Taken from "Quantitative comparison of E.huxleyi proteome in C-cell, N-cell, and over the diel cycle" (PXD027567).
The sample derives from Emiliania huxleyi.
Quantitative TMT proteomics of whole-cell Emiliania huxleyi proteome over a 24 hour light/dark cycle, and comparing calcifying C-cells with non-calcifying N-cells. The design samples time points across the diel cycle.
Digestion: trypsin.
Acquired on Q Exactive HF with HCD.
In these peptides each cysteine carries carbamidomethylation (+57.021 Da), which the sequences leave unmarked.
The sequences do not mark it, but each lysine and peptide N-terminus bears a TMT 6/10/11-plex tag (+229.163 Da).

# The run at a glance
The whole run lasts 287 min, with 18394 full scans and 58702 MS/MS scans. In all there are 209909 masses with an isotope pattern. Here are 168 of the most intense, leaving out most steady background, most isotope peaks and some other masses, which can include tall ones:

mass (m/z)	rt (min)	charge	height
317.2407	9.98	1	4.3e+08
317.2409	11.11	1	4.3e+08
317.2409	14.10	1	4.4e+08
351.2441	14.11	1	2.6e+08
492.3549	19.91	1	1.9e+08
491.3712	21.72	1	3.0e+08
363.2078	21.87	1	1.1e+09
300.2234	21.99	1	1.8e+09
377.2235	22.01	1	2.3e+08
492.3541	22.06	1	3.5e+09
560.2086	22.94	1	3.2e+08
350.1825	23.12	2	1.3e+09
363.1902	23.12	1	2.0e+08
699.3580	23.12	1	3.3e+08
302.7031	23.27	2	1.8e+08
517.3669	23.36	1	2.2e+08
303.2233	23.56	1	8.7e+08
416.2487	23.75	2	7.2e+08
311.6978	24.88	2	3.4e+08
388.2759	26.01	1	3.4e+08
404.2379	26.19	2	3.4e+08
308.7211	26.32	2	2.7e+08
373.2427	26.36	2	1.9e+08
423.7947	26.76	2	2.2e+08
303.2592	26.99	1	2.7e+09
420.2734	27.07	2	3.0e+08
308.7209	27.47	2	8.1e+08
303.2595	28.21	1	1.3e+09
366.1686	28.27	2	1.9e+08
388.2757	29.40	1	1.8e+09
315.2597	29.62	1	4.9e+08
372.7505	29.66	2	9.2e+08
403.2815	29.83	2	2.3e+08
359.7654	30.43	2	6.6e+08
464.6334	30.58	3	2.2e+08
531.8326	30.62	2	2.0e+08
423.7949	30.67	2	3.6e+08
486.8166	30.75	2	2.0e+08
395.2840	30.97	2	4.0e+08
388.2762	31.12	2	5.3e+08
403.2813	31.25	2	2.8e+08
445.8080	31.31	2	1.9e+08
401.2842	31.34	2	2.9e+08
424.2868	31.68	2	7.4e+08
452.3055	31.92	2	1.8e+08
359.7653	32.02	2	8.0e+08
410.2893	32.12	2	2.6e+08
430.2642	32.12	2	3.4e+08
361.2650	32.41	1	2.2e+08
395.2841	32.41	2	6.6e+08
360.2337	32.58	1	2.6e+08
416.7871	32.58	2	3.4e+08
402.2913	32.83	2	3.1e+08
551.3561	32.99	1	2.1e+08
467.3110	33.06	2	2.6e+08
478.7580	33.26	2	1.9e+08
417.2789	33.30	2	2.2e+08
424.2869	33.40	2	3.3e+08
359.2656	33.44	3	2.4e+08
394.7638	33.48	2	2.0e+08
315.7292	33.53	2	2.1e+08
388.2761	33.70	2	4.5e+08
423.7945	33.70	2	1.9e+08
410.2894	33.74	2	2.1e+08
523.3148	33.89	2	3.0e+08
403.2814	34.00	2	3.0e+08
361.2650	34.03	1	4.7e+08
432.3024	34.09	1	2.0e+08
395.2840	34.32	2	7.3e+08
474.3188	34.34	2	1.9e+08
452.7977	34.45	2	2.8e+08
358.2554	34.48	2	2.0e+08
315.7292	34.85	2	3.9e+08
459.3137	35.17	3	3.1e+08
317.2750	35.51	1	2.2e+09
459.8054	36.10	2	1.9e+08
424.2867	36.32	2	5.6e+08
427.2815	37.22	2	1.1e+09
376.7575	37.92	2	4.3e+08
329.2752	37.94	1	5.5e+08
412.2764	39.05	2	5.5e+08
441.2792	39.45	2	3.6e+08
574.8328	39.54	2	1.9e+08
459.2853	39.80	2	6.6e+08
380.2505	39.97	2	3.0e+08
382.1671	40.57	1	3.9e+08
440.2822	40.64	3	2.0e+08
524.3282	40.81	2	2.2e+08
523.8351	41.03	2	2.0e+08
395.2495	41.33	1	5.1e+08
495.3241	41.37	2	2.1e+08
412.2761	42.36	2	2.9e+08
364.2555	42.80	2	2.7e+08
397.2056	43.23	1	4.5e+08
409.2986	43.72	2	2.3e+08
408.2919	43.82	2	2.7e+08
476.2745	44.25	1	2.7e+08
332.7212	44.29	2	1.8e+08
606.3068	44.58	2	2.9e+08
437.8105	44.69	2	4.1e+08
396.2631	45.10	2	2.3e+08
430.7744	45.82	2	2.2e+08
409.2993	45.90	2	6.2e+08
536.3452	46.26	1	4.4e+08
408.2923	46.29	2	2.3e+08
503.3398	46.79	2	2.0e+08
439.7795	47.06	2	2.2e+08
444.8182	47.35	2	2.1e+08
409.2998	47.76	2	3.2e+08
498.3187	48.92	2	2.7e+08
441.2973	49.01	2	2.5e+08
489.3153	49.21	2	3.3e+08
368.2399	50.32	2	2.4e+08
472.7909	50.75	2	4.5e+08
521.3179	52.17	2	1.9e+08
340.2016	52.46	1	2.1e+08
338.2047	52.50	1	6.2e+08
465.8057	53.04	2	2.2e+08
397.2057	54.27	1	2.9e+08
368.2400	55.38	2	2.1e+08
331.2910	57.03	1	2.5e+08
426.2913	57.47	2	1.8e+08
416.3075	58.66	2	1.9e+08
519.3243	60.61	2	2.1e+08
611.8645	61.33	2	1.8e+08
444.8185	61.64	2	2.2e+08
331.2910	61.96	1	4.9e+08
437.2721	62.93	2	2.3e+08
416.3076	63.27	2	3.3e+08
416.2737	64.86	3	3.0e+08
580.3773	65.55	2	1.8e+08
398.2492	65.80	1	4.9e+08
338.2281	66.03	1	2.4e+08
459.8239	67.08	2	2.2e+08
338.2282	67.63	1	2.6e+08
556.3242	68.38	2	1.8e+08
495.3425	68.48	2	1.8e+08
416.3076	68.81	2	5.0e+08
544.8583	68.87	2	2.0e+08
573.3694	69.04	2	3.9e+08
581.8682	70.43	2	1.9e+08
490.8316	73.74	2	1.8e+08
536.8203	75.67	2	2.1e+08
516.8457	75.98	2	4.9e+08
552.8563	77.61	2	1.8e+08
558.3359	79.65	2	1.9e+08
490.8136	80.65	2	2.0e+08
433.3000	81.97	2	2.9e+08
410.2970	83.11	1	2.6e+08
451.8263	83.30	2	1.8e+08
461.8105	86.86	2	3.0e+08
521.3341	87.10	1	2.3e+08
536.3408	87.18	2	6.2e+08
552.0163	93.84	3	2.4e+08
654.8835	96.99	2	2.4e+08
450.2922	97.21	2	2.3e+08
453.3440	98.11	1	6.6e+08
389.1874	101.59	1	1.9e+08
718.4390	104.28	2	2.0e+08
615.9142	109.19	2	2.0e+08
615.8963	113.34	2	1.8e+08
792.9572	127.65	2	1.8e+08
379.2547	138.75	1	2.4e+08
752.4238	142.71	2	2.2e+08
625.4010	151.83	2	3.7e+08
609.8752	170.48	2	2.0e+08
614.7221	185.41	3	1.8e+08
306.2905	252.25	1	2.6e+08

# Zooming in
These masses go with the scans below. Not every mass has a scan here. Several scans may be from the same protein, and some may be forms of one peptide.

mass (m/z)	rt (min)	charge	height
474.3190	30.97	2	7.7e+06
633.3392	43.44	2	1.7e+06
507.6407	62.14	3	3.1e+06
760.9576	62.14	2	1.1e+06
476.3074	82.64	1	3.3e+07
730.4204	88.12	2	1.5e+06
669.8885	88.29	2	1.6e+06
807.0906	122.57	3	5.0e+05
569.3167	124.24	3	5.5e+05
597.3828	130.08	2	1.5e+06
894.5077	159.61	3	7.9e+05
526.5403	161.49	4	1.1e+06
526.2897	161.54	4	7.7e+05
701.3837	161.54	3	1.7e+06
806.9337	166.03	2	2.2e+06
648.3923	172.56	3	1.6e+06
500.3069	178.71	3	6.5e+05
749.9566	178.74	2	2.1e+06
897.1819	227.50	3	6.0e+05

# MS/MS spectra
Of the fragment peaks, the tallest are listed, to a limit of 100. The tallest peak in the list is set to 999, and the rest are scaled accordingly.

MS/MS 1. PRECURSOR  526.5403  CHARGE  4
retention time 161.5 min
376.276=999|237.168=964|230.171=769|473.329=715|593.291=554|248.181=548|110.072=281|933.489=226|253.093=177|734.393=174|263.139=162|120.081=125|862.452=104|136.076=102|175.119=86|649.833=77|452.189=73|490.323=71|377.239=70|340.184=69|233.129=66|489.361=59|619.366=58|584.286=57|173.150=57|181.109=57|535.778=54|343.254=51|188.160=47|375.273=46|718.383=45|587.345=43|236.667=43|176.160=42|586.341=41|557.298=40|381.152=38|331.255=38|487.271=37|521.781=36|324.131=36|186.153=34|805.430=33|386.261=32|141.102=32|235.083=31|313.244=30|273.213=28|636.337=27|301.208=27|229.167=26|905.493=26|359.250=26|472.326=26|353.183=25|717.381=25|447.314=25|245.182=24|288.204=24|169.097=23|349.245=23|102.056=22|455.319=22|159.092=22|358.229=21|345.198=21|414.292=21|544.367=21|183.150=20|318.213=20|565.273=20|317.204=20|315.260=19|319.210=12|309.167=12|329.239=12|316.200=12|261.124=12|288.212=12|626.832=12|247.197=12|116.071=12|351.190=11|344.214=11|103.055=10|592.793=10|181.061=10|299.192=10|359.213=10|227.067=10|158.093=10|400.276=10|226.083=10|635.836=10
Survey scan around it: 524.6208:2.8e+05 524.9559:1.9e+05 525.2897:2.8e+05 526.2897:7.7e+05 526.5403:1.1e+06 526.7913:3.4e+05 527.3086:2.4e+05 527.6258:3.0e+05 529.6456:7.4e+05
Leading candidate: FLEDAGAHDLPYAPK isolated at M+1 [0.99]
Annotation: imm(E) at 102.06, imm(H) at 110.07, imm(F) at 120.08, imm(Y) at 136.08, internal-AP-CO at 141.10, internal-AP at 169.10, cleaved tag at 230.17, internal-PY-CO at 233.13, y2++ at 237.17, internal-HD at 253.09, internal-PY at 261.12, internal-AHD at 324.13, a1 at 349.25, y1-NH3 at 359.25, y1 at 376.28, b1 at 377.24, internal-GAHD at 381.15, y2-H2O at 455.32, y2 at 473.33, b2 at 490.32, prec-H2O++++ at 521.78, b8++ at 535.78, y3 at 544.37, b9-H2O++ at 584.29, b9++ at 593.29, b3 at 619.37, b10++ at 649.83, b4 at 734.39, b5 at 805.43, b6 at 862.45, a7 at 905.49, b7 at 933.49

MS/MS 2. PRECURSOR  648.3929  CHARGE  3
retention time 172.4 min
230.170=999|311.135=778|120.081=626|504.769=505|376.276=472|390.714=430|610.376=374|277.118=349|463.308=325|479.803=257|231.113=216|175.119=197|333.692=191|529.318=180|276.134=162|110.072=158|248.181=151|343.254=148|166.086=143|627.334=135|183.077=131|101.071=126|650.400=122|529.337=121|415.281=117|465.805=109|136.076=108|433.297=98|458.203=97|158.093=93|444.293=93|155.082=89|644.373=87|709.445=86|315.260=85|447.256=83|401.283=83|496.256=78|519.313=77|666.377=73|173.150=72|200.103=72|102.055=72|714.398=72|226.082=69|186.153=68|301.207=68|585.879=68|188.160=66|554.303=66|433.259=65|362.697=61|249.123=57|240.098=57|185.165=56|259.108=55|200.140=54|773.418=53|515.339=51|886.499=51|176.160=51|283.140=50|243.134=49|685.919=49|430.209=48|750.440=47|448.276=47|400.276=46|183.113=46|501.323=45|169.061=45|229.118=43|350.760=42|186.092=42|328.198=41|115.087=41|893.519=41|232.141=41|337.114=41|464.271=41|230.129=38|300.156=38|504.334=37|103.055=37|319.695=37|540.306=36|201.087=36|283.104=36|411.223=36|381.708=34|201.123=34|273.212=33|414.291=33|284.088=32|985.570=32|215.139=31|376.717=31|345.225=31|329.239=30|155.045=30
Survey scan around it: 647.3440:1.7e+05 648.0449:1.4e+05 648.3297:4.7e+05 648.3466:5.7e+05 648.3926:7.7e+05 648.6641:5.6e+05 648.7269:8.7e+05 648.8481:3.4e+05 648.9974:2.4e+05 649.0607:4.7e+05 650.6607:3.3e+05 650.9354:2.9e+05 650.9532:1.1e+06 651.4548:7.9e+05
Leading candidate: LKEEVIEAEVLGR [0.99]
Annotation: imm(E) at 102.06, y1-NH3 at 158.09, y1 at 175.12, cleaved tag at 230.17, y2 at 232.14, a1 at 315.26, y3-NH3 at 328.20, b1 at 343.25, y3 at 345.23, b2++ at 350.76, b3++ at 415.28, y4 at 444.29, b4++ at 479.80, b5++ at 529.34, b6++ at 585.88, y6 at 644.37, b7++ at 650.40, b8++ at 685.92, b9++ at 750.44, y7 at 773.42, y8 at 886.50, y9 at 985.57

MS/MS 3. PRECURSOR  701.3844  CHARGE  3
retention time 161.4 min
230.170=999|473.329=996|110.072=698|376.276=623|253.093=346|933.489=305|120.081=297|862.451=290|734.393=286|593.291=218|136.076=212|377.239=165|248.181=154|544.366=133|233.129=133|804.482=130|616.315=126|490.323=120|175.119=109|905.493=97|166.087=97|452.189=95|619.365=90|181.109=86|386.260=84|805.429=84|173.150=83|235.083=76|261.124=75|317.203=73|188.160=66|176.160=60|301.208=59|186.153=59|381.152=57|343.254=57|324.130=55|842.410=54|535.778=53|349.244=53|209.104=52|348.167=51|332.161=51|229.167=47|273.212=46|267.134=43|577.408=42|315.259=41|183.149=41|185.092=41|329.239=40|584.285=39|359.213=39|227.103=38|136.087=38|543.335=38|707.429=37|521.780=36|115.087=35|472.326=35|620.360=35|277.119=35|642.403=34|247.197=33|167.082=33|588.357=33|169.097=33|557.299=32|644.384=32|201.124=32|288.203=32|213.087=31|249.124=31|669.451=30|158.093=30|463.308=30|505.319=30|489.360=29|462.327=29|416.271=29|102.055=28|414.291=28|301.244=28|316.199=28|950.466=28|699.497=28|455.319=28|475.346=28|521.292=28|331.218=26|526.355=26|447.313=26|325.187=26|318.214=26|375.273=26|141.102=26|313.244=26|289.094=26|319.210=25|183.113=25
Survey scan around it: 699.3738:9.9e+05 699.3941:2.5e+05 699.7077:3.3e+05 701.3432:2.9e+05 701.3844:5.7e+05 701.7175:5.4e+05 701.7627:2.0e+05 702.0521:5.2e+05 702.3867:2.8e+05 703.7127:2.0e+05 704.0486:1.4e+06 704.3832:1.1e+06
Leading candidate: FLEDAGAHDLPYAPK [0.99]
Annotation: imm(E) at 102.06, imm(H) at 110.07, imm(F) at 120.08, imm(Y) at 136.08, internal-AP-CO at 141.10, internal-AP at 169.10, internal-AH-CO at 181.11, internal-AH at 209.10, cleaved tag at 230.17, internal-PY-CO at 233.13, internal-HD at 253.09, internal-PY at 261.12, internal-AHD at 324.13, internal-PYA at 332.16, a1 at 349.24, y1 at 376.28, b1 at 377.24, internal-GAHD at 381.15, y2-H2O at 455.32, a2 at 462.33, y2 at 473.33, b2 at 490.32, y3-H2O at 526.36, b8++ at 535.78, y3 at 544.37, b9-H2O++ at 584.29, b9++ at 593.29, b3 at 619.37, y4 at 707.43, b4 at 734.39, y5 at 804.48, b5 at 805.43, b6 at 862.45, a7 at 905.49, b7 at 933.49

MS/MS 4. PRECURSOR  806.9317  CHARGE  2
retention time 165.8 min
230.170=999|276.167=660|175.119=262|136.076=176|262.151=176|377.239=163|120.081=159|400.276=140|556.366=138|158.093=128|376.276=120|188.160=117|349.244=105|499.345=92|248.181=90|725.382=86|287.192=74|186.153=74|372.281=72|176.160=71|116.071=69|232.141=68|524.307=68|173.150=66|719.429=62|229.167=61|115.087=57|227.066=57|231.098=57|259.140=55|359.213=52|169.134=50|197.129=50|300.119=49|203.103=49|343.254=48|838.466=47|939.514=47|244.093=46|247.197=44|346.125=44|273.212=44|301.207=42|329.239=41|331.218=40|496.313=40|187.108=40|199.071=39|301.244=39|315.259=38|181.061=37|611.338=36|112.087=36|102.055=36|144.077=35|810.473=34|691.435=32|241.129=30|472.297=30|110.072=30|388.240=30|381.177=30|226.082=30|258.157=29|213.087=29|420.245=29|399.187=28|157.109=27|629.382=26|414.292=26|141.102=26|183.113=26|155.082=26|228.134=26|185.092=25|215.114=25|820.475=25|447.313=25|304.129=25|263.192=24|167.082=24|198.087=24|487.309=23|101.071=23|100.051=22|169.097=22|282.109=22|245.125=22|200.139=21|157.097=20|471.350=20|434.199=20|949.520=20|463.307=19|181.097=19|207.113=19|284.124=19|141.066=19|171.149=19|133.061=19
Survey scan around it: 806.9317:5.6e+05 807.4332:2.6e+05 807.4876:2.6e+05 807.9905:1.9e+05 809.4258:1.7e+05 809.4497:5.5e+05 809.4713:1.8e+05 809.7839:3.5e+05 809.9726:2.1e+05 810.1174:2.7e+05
Leading candidate: FFSNLTPVSDTR [0.90]
Annotation: imm(R-NH3) at 112.09, imm(F) at 120.08, y1-H2O at 157.11, y1-NH3 at 158.09, y1 at 175.12, cleaved tag at 230.17, y2-H2O at 258.16, y2-NH3 at 259.14, y2 at 276.17, a1 at 349.24, b1 at 377.24, internal-PVSD at 399.19, a2 at 496.31, b2 at 524.31, b3 at 611.34, b4 at 725.38, a5 at 810.47, b5 at 838.47, b6 at 939.51

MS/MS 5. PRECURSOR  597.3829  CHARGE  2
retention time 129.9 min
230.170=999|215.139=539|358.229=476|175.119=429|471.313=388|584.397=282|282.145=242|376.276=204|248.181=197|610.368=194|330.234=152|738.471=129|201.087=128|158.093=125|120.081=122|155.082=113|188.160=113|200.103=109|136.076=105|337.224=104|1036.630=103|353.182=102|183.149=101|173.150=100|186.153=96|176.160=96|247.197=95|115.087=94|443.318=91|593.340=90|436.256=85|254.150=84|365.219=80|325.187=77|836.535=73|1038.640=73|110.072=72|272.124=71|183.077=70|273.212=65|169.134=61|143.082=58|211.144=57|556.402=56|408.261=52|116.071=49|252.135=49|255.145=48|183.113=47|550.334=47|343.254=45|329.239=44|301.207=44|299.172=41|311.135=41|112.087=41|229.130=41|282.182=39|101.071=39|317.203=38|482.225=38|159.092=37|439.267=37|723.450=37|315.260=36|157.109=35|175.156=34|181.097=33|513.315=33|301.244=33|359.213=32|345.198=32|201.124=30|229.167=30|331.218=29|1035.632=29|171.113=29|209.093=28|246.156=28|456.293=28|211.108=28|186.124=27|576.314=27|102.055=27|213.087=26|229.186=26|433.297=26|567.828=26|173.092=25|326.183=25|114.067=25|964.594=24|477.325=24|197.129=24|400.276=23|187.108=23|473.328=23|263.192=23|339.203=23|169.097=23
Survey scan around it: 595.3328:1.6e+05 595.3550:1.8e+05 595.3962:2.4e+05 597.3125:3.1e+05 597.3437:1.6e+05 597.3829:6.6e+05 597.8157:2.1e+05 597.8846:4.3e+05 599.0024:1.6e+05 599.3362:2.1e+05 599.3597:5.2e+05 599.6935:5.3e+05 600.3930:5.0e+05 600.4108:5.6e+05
Leading candidate: QLLPGPLAR [0.99]
Annotation: imm(Q) at 101.07, imm(R-NH3) at 112.09, y1-H2O at 157.11, y1-NH3 at 158.09, y1 at 175.12, y2-NH3 at 229.13, cleaved tag at 230.17, y2 at 246.16, internal-PGP at 252.14, internal-PLA at 282.18, a1 at 330.23, internal-GPLA at 339.20, b1 at 358.23, internal-LPGP at 365.22, internal-PGPLA at 436.26, y4-NH3 at 439.27, a2 at 443.32, y4 at 456.29, b2 at 471.31, y5 at 513.32, a3 at 556.40, b3 at 584.40, y6-NH3 at 593.34, y6 at 610.37, y7 at 723.45, b5 at 738.47, y8 at 836.54

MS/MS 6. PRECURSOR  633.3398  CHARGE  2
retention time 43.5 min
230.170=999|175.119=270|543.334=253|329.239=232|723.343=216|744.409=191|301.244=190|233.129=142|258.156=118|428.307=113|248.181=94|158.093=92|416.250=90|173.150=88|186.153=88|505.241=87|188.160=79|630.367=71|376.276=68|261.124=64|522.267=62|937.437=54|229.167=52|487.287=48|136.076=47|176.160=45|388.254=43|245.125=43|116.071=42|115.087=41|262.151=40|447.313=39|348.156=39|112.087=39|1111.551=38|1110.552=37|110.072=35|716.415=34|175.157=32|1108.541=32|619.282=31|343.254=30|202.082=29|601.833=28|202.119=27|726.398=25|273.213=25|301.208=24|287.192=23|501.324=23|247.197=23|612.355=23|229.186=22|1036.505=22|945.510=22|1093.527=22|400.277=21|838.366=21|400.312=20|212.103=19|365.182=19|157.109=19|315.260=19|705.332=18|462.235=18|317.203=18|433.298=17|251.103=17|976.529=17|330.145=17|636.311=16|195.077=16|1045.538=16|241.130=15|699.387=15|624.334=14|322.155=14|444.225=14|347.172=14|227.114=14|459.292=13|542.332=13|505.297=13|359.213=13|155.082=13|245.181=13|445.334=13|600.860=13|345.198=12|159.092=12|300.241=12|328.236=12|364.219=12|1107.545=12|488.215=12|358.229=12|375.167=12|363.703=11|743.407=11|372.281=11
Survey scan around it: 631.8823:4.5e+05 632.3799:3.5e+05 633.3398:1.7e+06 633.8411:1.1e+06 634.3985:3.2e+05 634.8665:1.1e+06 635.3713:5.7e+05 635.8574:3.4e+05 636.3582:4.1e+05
Leading candidate: VVDSNPYSR [0.99]
Annotation: imm(R-NH3) at 112.09, imm(Y) at 136.08, y1-H2O at 157.11, y1-NH3 at 158.09, y1 at 175.12, cleaved tag at 230.17, y2-NH3 at 245.13, y2 at 262.15, a1 at 301.24, b1 at 329.24, internal-PYS-H2O at 330.15, internal-PYS at 348.16, internal-NPY at 375.17, a2 at 400.31, b2 at 428.31, y4-NH3 at 505.24, y4 at 522.27, b3 at 543.33, b4-H2O at 612.36, y5-NH3 at 619.28, prec-H2O++ at 624.33, b4 at 630.37, y5 at 636.31, y6-H2O at 705.33, a5 at 716.42, y6 at 723.34, b5-H2O at 726.40, b5 at 744.41, y7 at 838.37, y8 at 937.44

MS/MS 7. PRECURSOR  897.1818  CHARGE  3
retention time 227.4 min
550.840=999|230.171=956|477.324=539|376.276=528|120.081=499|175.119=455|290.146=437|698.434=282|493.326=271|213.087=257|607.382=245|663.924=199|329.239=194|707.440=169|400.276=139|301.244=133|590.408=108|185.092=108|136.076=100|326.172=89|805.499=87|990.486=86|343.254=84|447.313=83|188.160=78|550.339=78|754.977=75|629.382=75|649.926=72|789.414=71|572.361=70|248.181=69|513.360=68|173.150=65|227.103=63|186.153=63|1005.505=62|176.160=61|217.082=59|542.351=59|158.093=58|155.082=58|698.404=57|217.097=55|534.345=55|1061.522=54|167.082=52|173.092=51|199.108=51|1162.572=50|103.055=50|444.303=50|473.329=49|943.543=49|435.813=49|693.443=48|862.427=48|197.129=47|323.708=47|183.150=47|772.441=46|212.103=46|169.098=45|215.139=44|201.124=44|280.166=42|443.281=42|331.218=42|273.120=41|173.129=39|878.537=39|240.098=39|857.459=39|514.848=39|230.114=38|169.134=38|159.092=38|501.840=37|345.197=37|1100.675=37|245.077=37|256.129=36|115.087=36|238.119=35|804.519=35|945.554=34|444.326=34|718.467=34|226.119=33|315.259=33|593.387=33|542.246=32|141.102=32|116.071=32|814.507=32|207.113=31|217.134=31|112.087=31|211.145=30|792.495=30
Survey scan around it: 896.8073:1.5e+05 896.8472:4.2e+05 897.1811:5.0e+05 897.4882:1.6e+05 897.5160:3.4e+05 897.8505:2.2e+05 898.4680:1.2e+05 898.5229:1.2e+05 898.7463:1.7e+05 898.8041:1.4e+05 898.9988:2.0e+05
Leading candidate: VALKDDLLSLTAGAATTALDDR isolated at M+1 [0.99]
Annotation: imm(R-NH3) at 112.09, y1-NH3 at 158.09, y1 at 175.12, internal-TAG-H2O at 212.10, internal-TAG at 230.11, cleaved tag at 230.17, y2-NH3 at 273.12, y2 at 290.15, a1 at 301.24, b1 at 329.24, b2 at 400.28, b4++ at 435.81, b5++ at 493.33, b3 at 513.36, b6++ at 550.84, b7++ at 607.38, b8++ at 663.92, b9-H2O++ at 698.43, b9++ at 707.44, b10-H2O++ at 754.98, b11-H2O++ at 805.50, b11++ at 814.51, y8 at 862.43, b13++ at 878.54, y10 at 990.49, y11 at 1061.52, b6 at 1100.68, y12 at 1162.57

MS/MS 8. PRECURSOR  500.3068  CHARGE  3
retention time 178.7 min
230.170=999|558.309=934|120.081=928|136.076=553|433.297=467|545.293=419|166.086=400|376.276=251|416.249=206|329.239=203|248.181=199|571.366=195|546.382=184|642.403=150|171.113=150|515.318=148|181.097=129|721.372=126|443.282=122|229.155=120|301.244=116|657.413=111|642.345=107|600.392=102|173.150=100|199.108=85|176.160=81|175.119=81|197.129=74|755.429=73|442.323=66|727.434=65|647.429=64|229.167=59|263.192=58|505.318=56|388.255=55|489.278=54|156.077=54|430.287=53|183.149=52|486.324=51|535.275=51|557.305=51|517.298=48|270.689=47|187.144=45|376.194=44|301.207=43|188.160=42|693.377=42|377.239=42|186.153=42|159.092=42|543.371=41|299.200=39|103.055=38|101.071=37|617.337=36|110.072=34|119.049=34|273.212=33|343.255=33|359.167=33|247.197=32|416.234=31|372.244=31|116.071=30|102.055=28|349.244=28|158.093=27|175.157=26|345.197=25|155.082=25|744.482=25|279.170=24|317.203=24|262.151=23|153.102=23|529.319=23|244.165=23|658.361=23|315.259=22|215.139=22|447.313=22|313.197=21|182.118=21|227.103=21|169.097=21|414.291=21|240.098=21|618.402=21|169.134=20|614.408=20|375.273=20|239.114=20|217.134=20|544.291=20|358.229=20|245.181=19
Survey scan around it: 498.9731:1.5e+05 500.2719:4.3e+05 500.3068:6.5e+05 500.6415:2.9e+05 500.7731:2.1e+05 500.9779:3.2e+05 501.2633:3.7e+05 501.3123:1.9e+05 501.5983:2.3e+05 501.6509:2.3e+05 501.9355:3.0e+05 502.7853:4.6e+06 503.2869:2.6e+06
Leading candidate: WEPLPTLGK [0.99]
Annotation: imm(E) at 102.06, imm(W) at 159.09, cleaved tag at 230.17, y1 at 376.28, a1 at 388.26, b1 at 416.25, y2 at 433.30, a2 at 517.30, b2 at 545.29, y3 at 546.38, b3 at 642.35, y4 at 647.43, a4 at 727.43, y5 at 744.48, b4 at 755.43

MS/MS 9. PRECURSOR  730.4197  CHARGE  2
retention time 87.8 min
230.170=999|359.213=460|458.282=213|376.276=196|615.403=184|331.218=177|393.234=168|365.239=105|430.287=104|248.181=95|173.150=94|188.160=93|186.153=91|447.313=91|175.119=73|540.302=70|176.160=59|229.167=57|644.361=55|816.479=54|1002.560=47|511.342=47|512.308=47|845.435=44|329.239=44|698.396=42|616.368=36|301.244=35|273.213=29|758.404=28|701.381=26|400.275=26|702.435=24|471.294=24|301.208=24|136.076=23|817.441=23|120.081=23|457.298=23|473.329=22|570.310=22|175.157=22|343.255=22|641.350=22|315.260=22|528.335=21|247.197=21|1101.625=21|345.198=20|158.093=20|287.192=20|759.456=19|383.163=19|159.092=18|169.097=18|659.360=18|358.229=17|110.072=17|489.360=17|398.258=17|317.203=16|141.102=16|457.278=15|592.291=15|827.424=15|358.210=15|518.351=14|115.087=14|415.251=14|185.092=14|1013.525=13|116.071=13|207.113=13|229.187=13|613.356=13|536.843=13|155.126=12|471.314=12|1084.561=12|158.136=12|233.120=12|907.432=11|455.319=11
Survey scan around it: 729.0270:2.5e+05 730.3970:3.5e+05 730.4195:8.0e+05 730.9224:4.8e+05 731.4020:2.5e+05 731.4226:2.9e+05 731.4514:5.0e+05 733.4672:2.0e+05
Leading candidate: EVWGGSPAAK [0.99]
Annotation: imm(W) at 159.09, cleaved tag at 230.17, a1 at 331.22, b1 at 359.21, y1 at 376.28, a2 at 430.29, y2 at 447.31, b2 at 458.28, y3 at 518.35, y4 at 615.40, a3 at 616.37, b3 at 644.36, b4 at 701.38, y5 at 702.44, b5 at 758.40, y6 at 759.46, y7 at 816.48, a6 at 817.44, b6-H2O at 827.42, b6 at 845.44, y8 at 1002.56, b8 at 1013.53, b9 at 1084.56, y9 at 1101.63

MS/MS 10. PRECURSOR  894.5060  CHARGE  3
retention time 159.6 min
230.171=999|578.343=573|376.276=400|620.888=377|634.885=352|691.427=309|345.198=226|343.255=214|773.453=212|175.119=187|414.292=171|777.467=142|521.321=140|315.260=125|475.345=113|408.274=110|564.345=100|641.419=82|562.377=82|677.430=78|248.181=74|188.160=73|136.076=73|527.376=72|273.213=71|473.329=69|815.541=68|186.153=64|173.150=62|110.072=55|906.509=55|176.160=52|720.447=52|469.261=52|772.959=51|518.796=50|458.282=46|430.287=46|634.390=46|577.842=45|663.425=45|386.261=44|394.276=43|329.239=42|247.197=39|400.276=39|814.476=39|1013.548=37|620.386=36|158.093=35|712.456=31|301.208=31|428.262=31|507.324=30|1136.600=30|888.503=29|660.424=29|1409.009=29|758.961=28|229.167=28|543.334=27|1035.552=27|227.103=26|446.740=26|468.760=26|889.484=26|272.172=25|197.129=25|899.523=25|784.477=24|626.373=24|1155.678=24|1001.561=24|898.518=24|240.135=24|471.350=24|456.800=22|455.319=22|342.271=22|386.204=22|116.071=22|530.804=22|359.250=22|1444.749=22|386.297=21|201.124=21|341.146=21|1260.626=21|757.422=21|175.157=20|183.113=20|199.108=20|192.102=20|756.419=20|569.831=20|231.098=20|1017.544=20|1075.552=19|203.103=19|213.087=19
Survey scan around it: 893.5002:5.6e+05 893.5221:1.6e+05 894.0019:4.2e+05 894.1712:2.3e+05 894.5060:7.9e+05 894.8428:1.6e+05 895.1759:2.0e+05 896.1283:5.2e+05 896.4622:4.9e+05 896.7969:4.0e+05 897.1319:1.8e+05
Leading candidate: DIKPENILYTEEGGTSVK isolated at M+1 [0.99]
Annotation: imm(Y) at 136.08, internal-PE-CO at 199.11, internal-TE-CO at 203.10, internal-TE-H2O at 213.09, internal-PE at 227.10, cleaved tag at 230.17, internal-TE at 231.10, internal-PEN at 341.15, b1 at 345.20, y1-NH3 at 359.25, y1 at 376.28, b3++ at 408.27, a2 at 430.29, internal-KP at 455.32, b4++ at 456.80, b2 at 458.28, internal-IK at 471.35, y2 at 475.35, b5++ at 521.32, y3 at 562.38, b6-NH3++ at 569.83, b6++ at 578.34, b7-NH3++ at 626.37, b7++ at 634.89, y4 at 663.43, b8++ at 691.43, y5 at 720.45, b9++ at 772.96, y6 at 777.47, b10-H2O++ at 814.48, b3 at 815.54, prec-NH3+++ at 888.50, y7-NH3 at 889.48, y7 at 906.51, y8-H2O at 1017.54, y8 at 1035.55, y9 at 1136.60, b6 at 1155.68

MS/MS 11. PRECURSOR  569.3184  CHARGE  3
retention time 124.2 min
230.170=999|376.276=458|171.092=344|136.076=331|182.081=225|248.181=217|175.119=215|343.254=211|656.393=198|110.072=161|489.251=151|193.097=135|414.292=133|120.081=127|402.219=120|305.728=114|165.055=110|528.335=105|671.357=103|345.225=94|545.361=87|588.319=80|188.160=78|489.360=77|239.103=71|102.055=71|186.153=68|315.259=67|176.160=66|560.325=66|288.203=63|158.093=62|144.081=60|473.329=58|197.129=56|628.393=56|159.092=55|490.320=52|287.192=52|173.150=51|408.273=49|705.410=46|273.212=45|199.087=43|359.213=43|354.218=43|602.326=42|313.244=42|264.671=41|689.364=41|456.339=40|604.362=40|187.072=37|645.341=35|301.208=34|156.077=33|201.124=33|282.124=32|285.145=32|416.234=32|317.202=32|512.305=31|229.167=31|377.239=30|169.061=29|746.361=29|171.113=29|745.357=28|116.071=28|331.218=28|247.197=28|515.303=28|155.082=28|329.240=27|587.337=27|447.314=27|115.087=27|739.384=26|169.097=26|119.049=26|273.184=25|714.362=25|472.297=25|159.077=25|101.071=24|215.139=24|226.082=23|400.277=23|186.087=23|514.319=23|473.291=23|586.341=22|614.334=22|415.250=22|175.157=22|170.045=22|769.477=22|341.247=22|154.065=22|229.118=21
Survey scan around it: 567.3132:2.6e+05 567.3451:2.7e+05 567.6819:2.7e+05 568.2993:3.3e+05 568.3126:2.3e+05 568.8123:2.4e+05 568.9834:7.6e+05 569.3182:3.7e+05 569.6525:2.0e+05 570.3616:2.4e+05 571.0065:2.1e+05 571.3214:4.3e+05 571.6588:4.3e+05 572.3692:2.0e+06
Leading candidate: unidentified

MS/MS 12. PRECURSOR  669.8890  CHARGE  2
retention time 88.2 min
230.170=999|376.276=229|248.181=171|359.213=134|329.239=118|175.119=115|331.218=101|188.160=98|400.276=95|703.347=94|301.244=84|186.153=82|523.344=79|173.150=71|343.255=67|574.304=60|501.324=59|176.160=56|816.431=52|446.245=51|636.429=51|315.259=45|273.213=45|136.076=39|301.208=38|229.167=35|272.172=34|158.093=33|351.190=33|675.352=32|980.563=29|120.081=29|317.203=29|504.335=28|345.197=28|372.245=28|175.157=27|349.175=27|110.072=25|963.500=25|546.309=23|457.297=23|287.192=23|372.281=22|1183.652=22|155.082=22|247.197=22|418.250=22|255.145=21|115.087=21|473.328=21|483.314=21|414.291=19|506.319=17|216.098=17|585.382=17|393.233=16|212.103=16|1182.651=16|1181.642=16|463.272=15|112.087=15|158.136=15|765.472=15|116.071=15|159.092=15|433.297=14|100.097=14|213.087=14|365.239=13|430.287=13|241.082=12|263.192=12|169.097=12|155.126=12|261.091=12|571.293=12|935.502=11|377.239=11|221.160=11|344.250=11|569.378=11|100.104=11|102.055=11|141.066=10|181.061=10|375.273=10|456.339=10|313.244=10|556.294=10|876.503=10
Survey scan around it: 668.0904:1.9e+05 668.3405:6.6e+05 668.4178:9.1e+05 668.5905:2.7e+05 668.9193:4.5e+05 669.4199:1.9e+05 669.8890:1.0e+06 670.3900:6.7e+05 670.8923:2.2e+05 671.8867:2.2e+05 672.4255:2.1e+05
Leading candidate: ESQELFK [0.99]
Annotation: imm(E) at 102.06, imm(F) at 120.08, cleaved tag at 230.17, a1 at 331.22, b1 at 359.21, y1 at 376.28, a2 at 418.25, b2 at 446.25, y2-NH3 at 506.32, y2 at 523.34, a3 at 546.31, b3-H2O at 556.29, b3 at 574.30, y3 at 636.43, a4 at 675.35, b4 at 703.35, y4 at 765.47, b5 at 816.43, y5-NH3 at 876.50, a6 at 935.50, b6 at 963.50, y6 at 980.56

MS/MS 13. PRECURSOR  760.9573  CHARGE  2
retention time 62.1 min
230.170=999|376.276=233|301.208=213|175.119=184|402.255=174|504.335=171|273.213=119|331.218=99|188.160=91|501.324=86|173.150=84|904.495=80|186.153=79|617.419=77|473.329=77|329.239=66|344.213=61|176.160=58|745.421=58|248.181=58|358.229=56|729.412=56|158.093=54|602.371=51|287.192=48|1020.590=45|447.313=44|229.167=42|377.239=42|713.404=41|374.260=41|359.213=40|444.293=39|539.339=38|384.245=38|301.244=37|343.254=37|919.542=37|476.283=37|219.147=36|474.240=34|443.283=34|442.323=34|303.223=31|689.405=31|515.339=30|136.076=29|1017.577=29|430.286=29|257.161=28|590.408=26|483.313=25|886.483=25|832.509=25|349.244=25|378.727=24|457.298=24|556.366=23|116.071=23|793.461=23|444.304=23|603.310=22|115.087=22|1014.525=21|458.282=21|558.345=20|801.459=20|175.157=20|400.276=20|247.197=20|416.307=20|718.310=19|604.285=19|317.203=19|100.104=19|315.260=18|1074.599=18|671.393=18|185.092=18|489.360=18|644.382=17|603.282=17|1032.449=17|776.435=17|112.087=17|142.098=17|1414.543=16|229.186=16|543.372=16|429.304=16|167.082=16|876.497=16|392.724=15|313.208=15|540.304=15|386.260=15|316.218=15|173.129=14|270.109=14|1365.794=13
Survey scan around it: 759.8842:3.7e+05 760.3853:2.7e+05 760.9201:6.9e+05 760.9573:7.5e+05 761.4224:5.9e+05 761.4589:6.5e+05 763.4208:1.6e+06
Leading candidate: ATVTSSQIGAK [0.99]
Annotation: cleaved tag at 230.17, a1 at 273.21, b1 at 301.21, a2 at 374.26, y1 at 376.28, b2-H2O at 384.25, b2 at 402.26, y2-H2O at 429.30, y2-NH3 at 430.29, y2 at 447.31, a3 at 473.33, b3-H2O at 483.31, b3 at 501.32, y3 at 504.34, b4 at 602.37, y4 at 617.42, b5-H2O at 671.39, b5 at 689.41, b6 at 776.44, y6 at 832.51, a7 at 876.50, b7-H2O at 886.48, b7 at 904.50, y7 at 919.54, b8 at 1017.58, y8 at 1020.59, b9 at 1074.60

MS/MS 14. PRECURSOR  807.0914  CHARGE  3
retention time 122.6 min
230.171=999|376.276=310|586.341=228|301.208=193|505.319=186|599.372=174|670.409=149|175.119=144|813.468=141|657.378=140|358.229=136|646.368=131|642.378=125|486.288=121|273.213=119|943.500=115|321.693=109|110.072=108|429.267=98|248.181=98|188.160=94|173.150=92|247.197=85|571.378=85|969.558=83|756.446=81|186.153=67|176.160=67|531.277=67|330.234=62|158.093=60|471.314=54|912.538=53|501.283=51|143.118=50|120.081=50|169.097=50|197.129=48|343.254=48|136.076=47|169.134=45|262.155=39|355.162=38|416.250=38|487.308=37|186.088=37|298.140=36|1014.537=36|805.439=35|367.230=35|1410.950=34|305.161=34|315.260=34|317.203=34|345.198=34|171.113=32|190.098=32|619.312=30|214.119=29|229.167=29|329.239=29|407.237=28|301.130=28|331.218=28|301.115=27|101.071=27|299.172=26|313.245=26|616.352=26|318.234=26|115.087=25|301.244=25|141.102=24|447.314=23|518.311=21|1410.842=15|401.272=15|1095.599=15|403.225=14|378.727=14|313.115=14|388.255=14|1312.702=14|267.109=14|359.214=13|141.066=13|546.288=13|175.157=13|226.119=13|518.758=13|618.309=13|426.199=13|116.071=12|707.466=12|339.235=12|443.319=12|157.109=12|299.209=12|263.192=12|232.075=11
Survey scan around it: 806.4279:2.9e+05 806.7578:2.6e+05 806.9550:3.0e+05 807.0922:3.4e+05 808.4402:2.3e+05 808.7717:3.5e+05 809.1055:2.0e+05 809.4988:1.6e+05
Leading candidate: QIDAVGVGLQGDCAYHEK isolated at M+1 [0.99]
Annotation: imm(Q) at 101.07, imm(H) at 110.07, imm(Y) at 136.08, internal-GVG at 214.12, cleaved tag at 230.17, internal-GLQ at 299.17, internal-QGD at 301.12, y3++ at 321.69, a1 at 330.23, b1 at 358.23, y1 at 376.28, y4++ at 403.23, a2 at 443.32, b2 at 471.31, y2-H2O at 487.31, y2 at 505.32, y6++ at 518.76, b3 at 586.34, y3 at 642.38, b4 at 657.38, b5 at 756.45, y4 at 805.44, b6 at 813.47, b7 at 912.54, b8 at 969.56

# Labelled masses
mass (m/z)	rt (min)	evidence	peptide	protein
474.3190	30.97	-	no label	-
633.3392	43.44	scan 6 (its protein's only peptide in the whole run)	VVDSNPYSR	Ubiquitin-like modifier-activating enzyme 5 (R1D292) (rests on one peptide)
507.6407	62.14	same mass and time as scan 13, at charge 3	ATVTSSQIGAK	Uncharacterized protein (A0A7S3T3J0)
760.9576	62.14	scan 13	ATVTSSQIGAK	Uncharacterized protein (A0A7S3T3J0)
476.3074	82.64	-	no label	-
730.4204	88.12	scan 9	EVWGGSPAAK	Uncharacterized protein (A0A7S3T3J0)
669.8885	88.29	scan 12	ESQELFK	BIG1
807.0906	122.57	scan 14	QIDAVGVGLQGDCAYHEK isolated at M+1	Uncharacterized protein (A0A7S3T3J0)
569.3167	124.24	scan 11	no label	-
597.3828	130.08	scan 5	QLLPGPLAR	Plastid lipid-associated protein/fibrillin conserved domain-containing protein (R1DJE0)
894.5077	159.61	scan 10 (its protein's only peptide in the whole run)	DIKPENILYTEEGGTSVK isolated at M+1	Protein kinase domain-containing protein (A0A6U8MQP4) (rests on one peptide)
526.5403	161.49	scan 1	FLEDAGAHDLPYAPK isolated at M+1	Uncharacterized protein (A0A7S3T3J0)
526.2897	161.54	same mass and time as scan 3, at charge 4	FLEDAGAHDLPYAPK	Uncharacterized protein (A0A7S3T3J0)
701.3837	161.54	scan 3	FLEDAGAHDLPYAPK	Uncharacterized protein (A0A7S3T3J0)
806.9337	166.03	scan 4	FFSNLTPVSDTR	Plastid lipid-associated protein/fibrillin conserved domain-containing protein (R1DJE0)
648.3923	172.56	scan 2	LKEEVIEAEVLGR	Plastid lipid-associated protein/fibrillin conserved domain-containing protein (R1DJE0)
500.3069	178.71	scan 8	WEPLPTLGK	Uncharacterized protein (A0A7S3T3J0)
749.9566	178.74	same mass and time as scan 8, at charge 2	WEPLPTLGK	Uncharacterized protein (A0A7S3T3J0)
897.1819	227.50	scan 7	VALKDDLLSLTAGAATTALDDR isolated at M+1	Plastid lipid-associated protein/fibrillin conserved domain-containing protein (R1DJE0)

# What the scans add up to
- Scans 1, 3, 8, 9, 13 and 14: 5 peptides of Uncharacterized protein (EHUX00137_LOCUS31641, A0A7S3T3J0). These scans cover residues 47-64, 131-141, 195-204 and 268-291 of its 291 residues.
- Scans 2, 4, 5 and 7: 4 peptides of Plastid lipid-associated protein/fibrillin conserved domain-containing protein (EMIHUDRAFT_455300, R1DJE0). These scans cover residues 2-23, 138-162 and 164-172 of its 255 residues.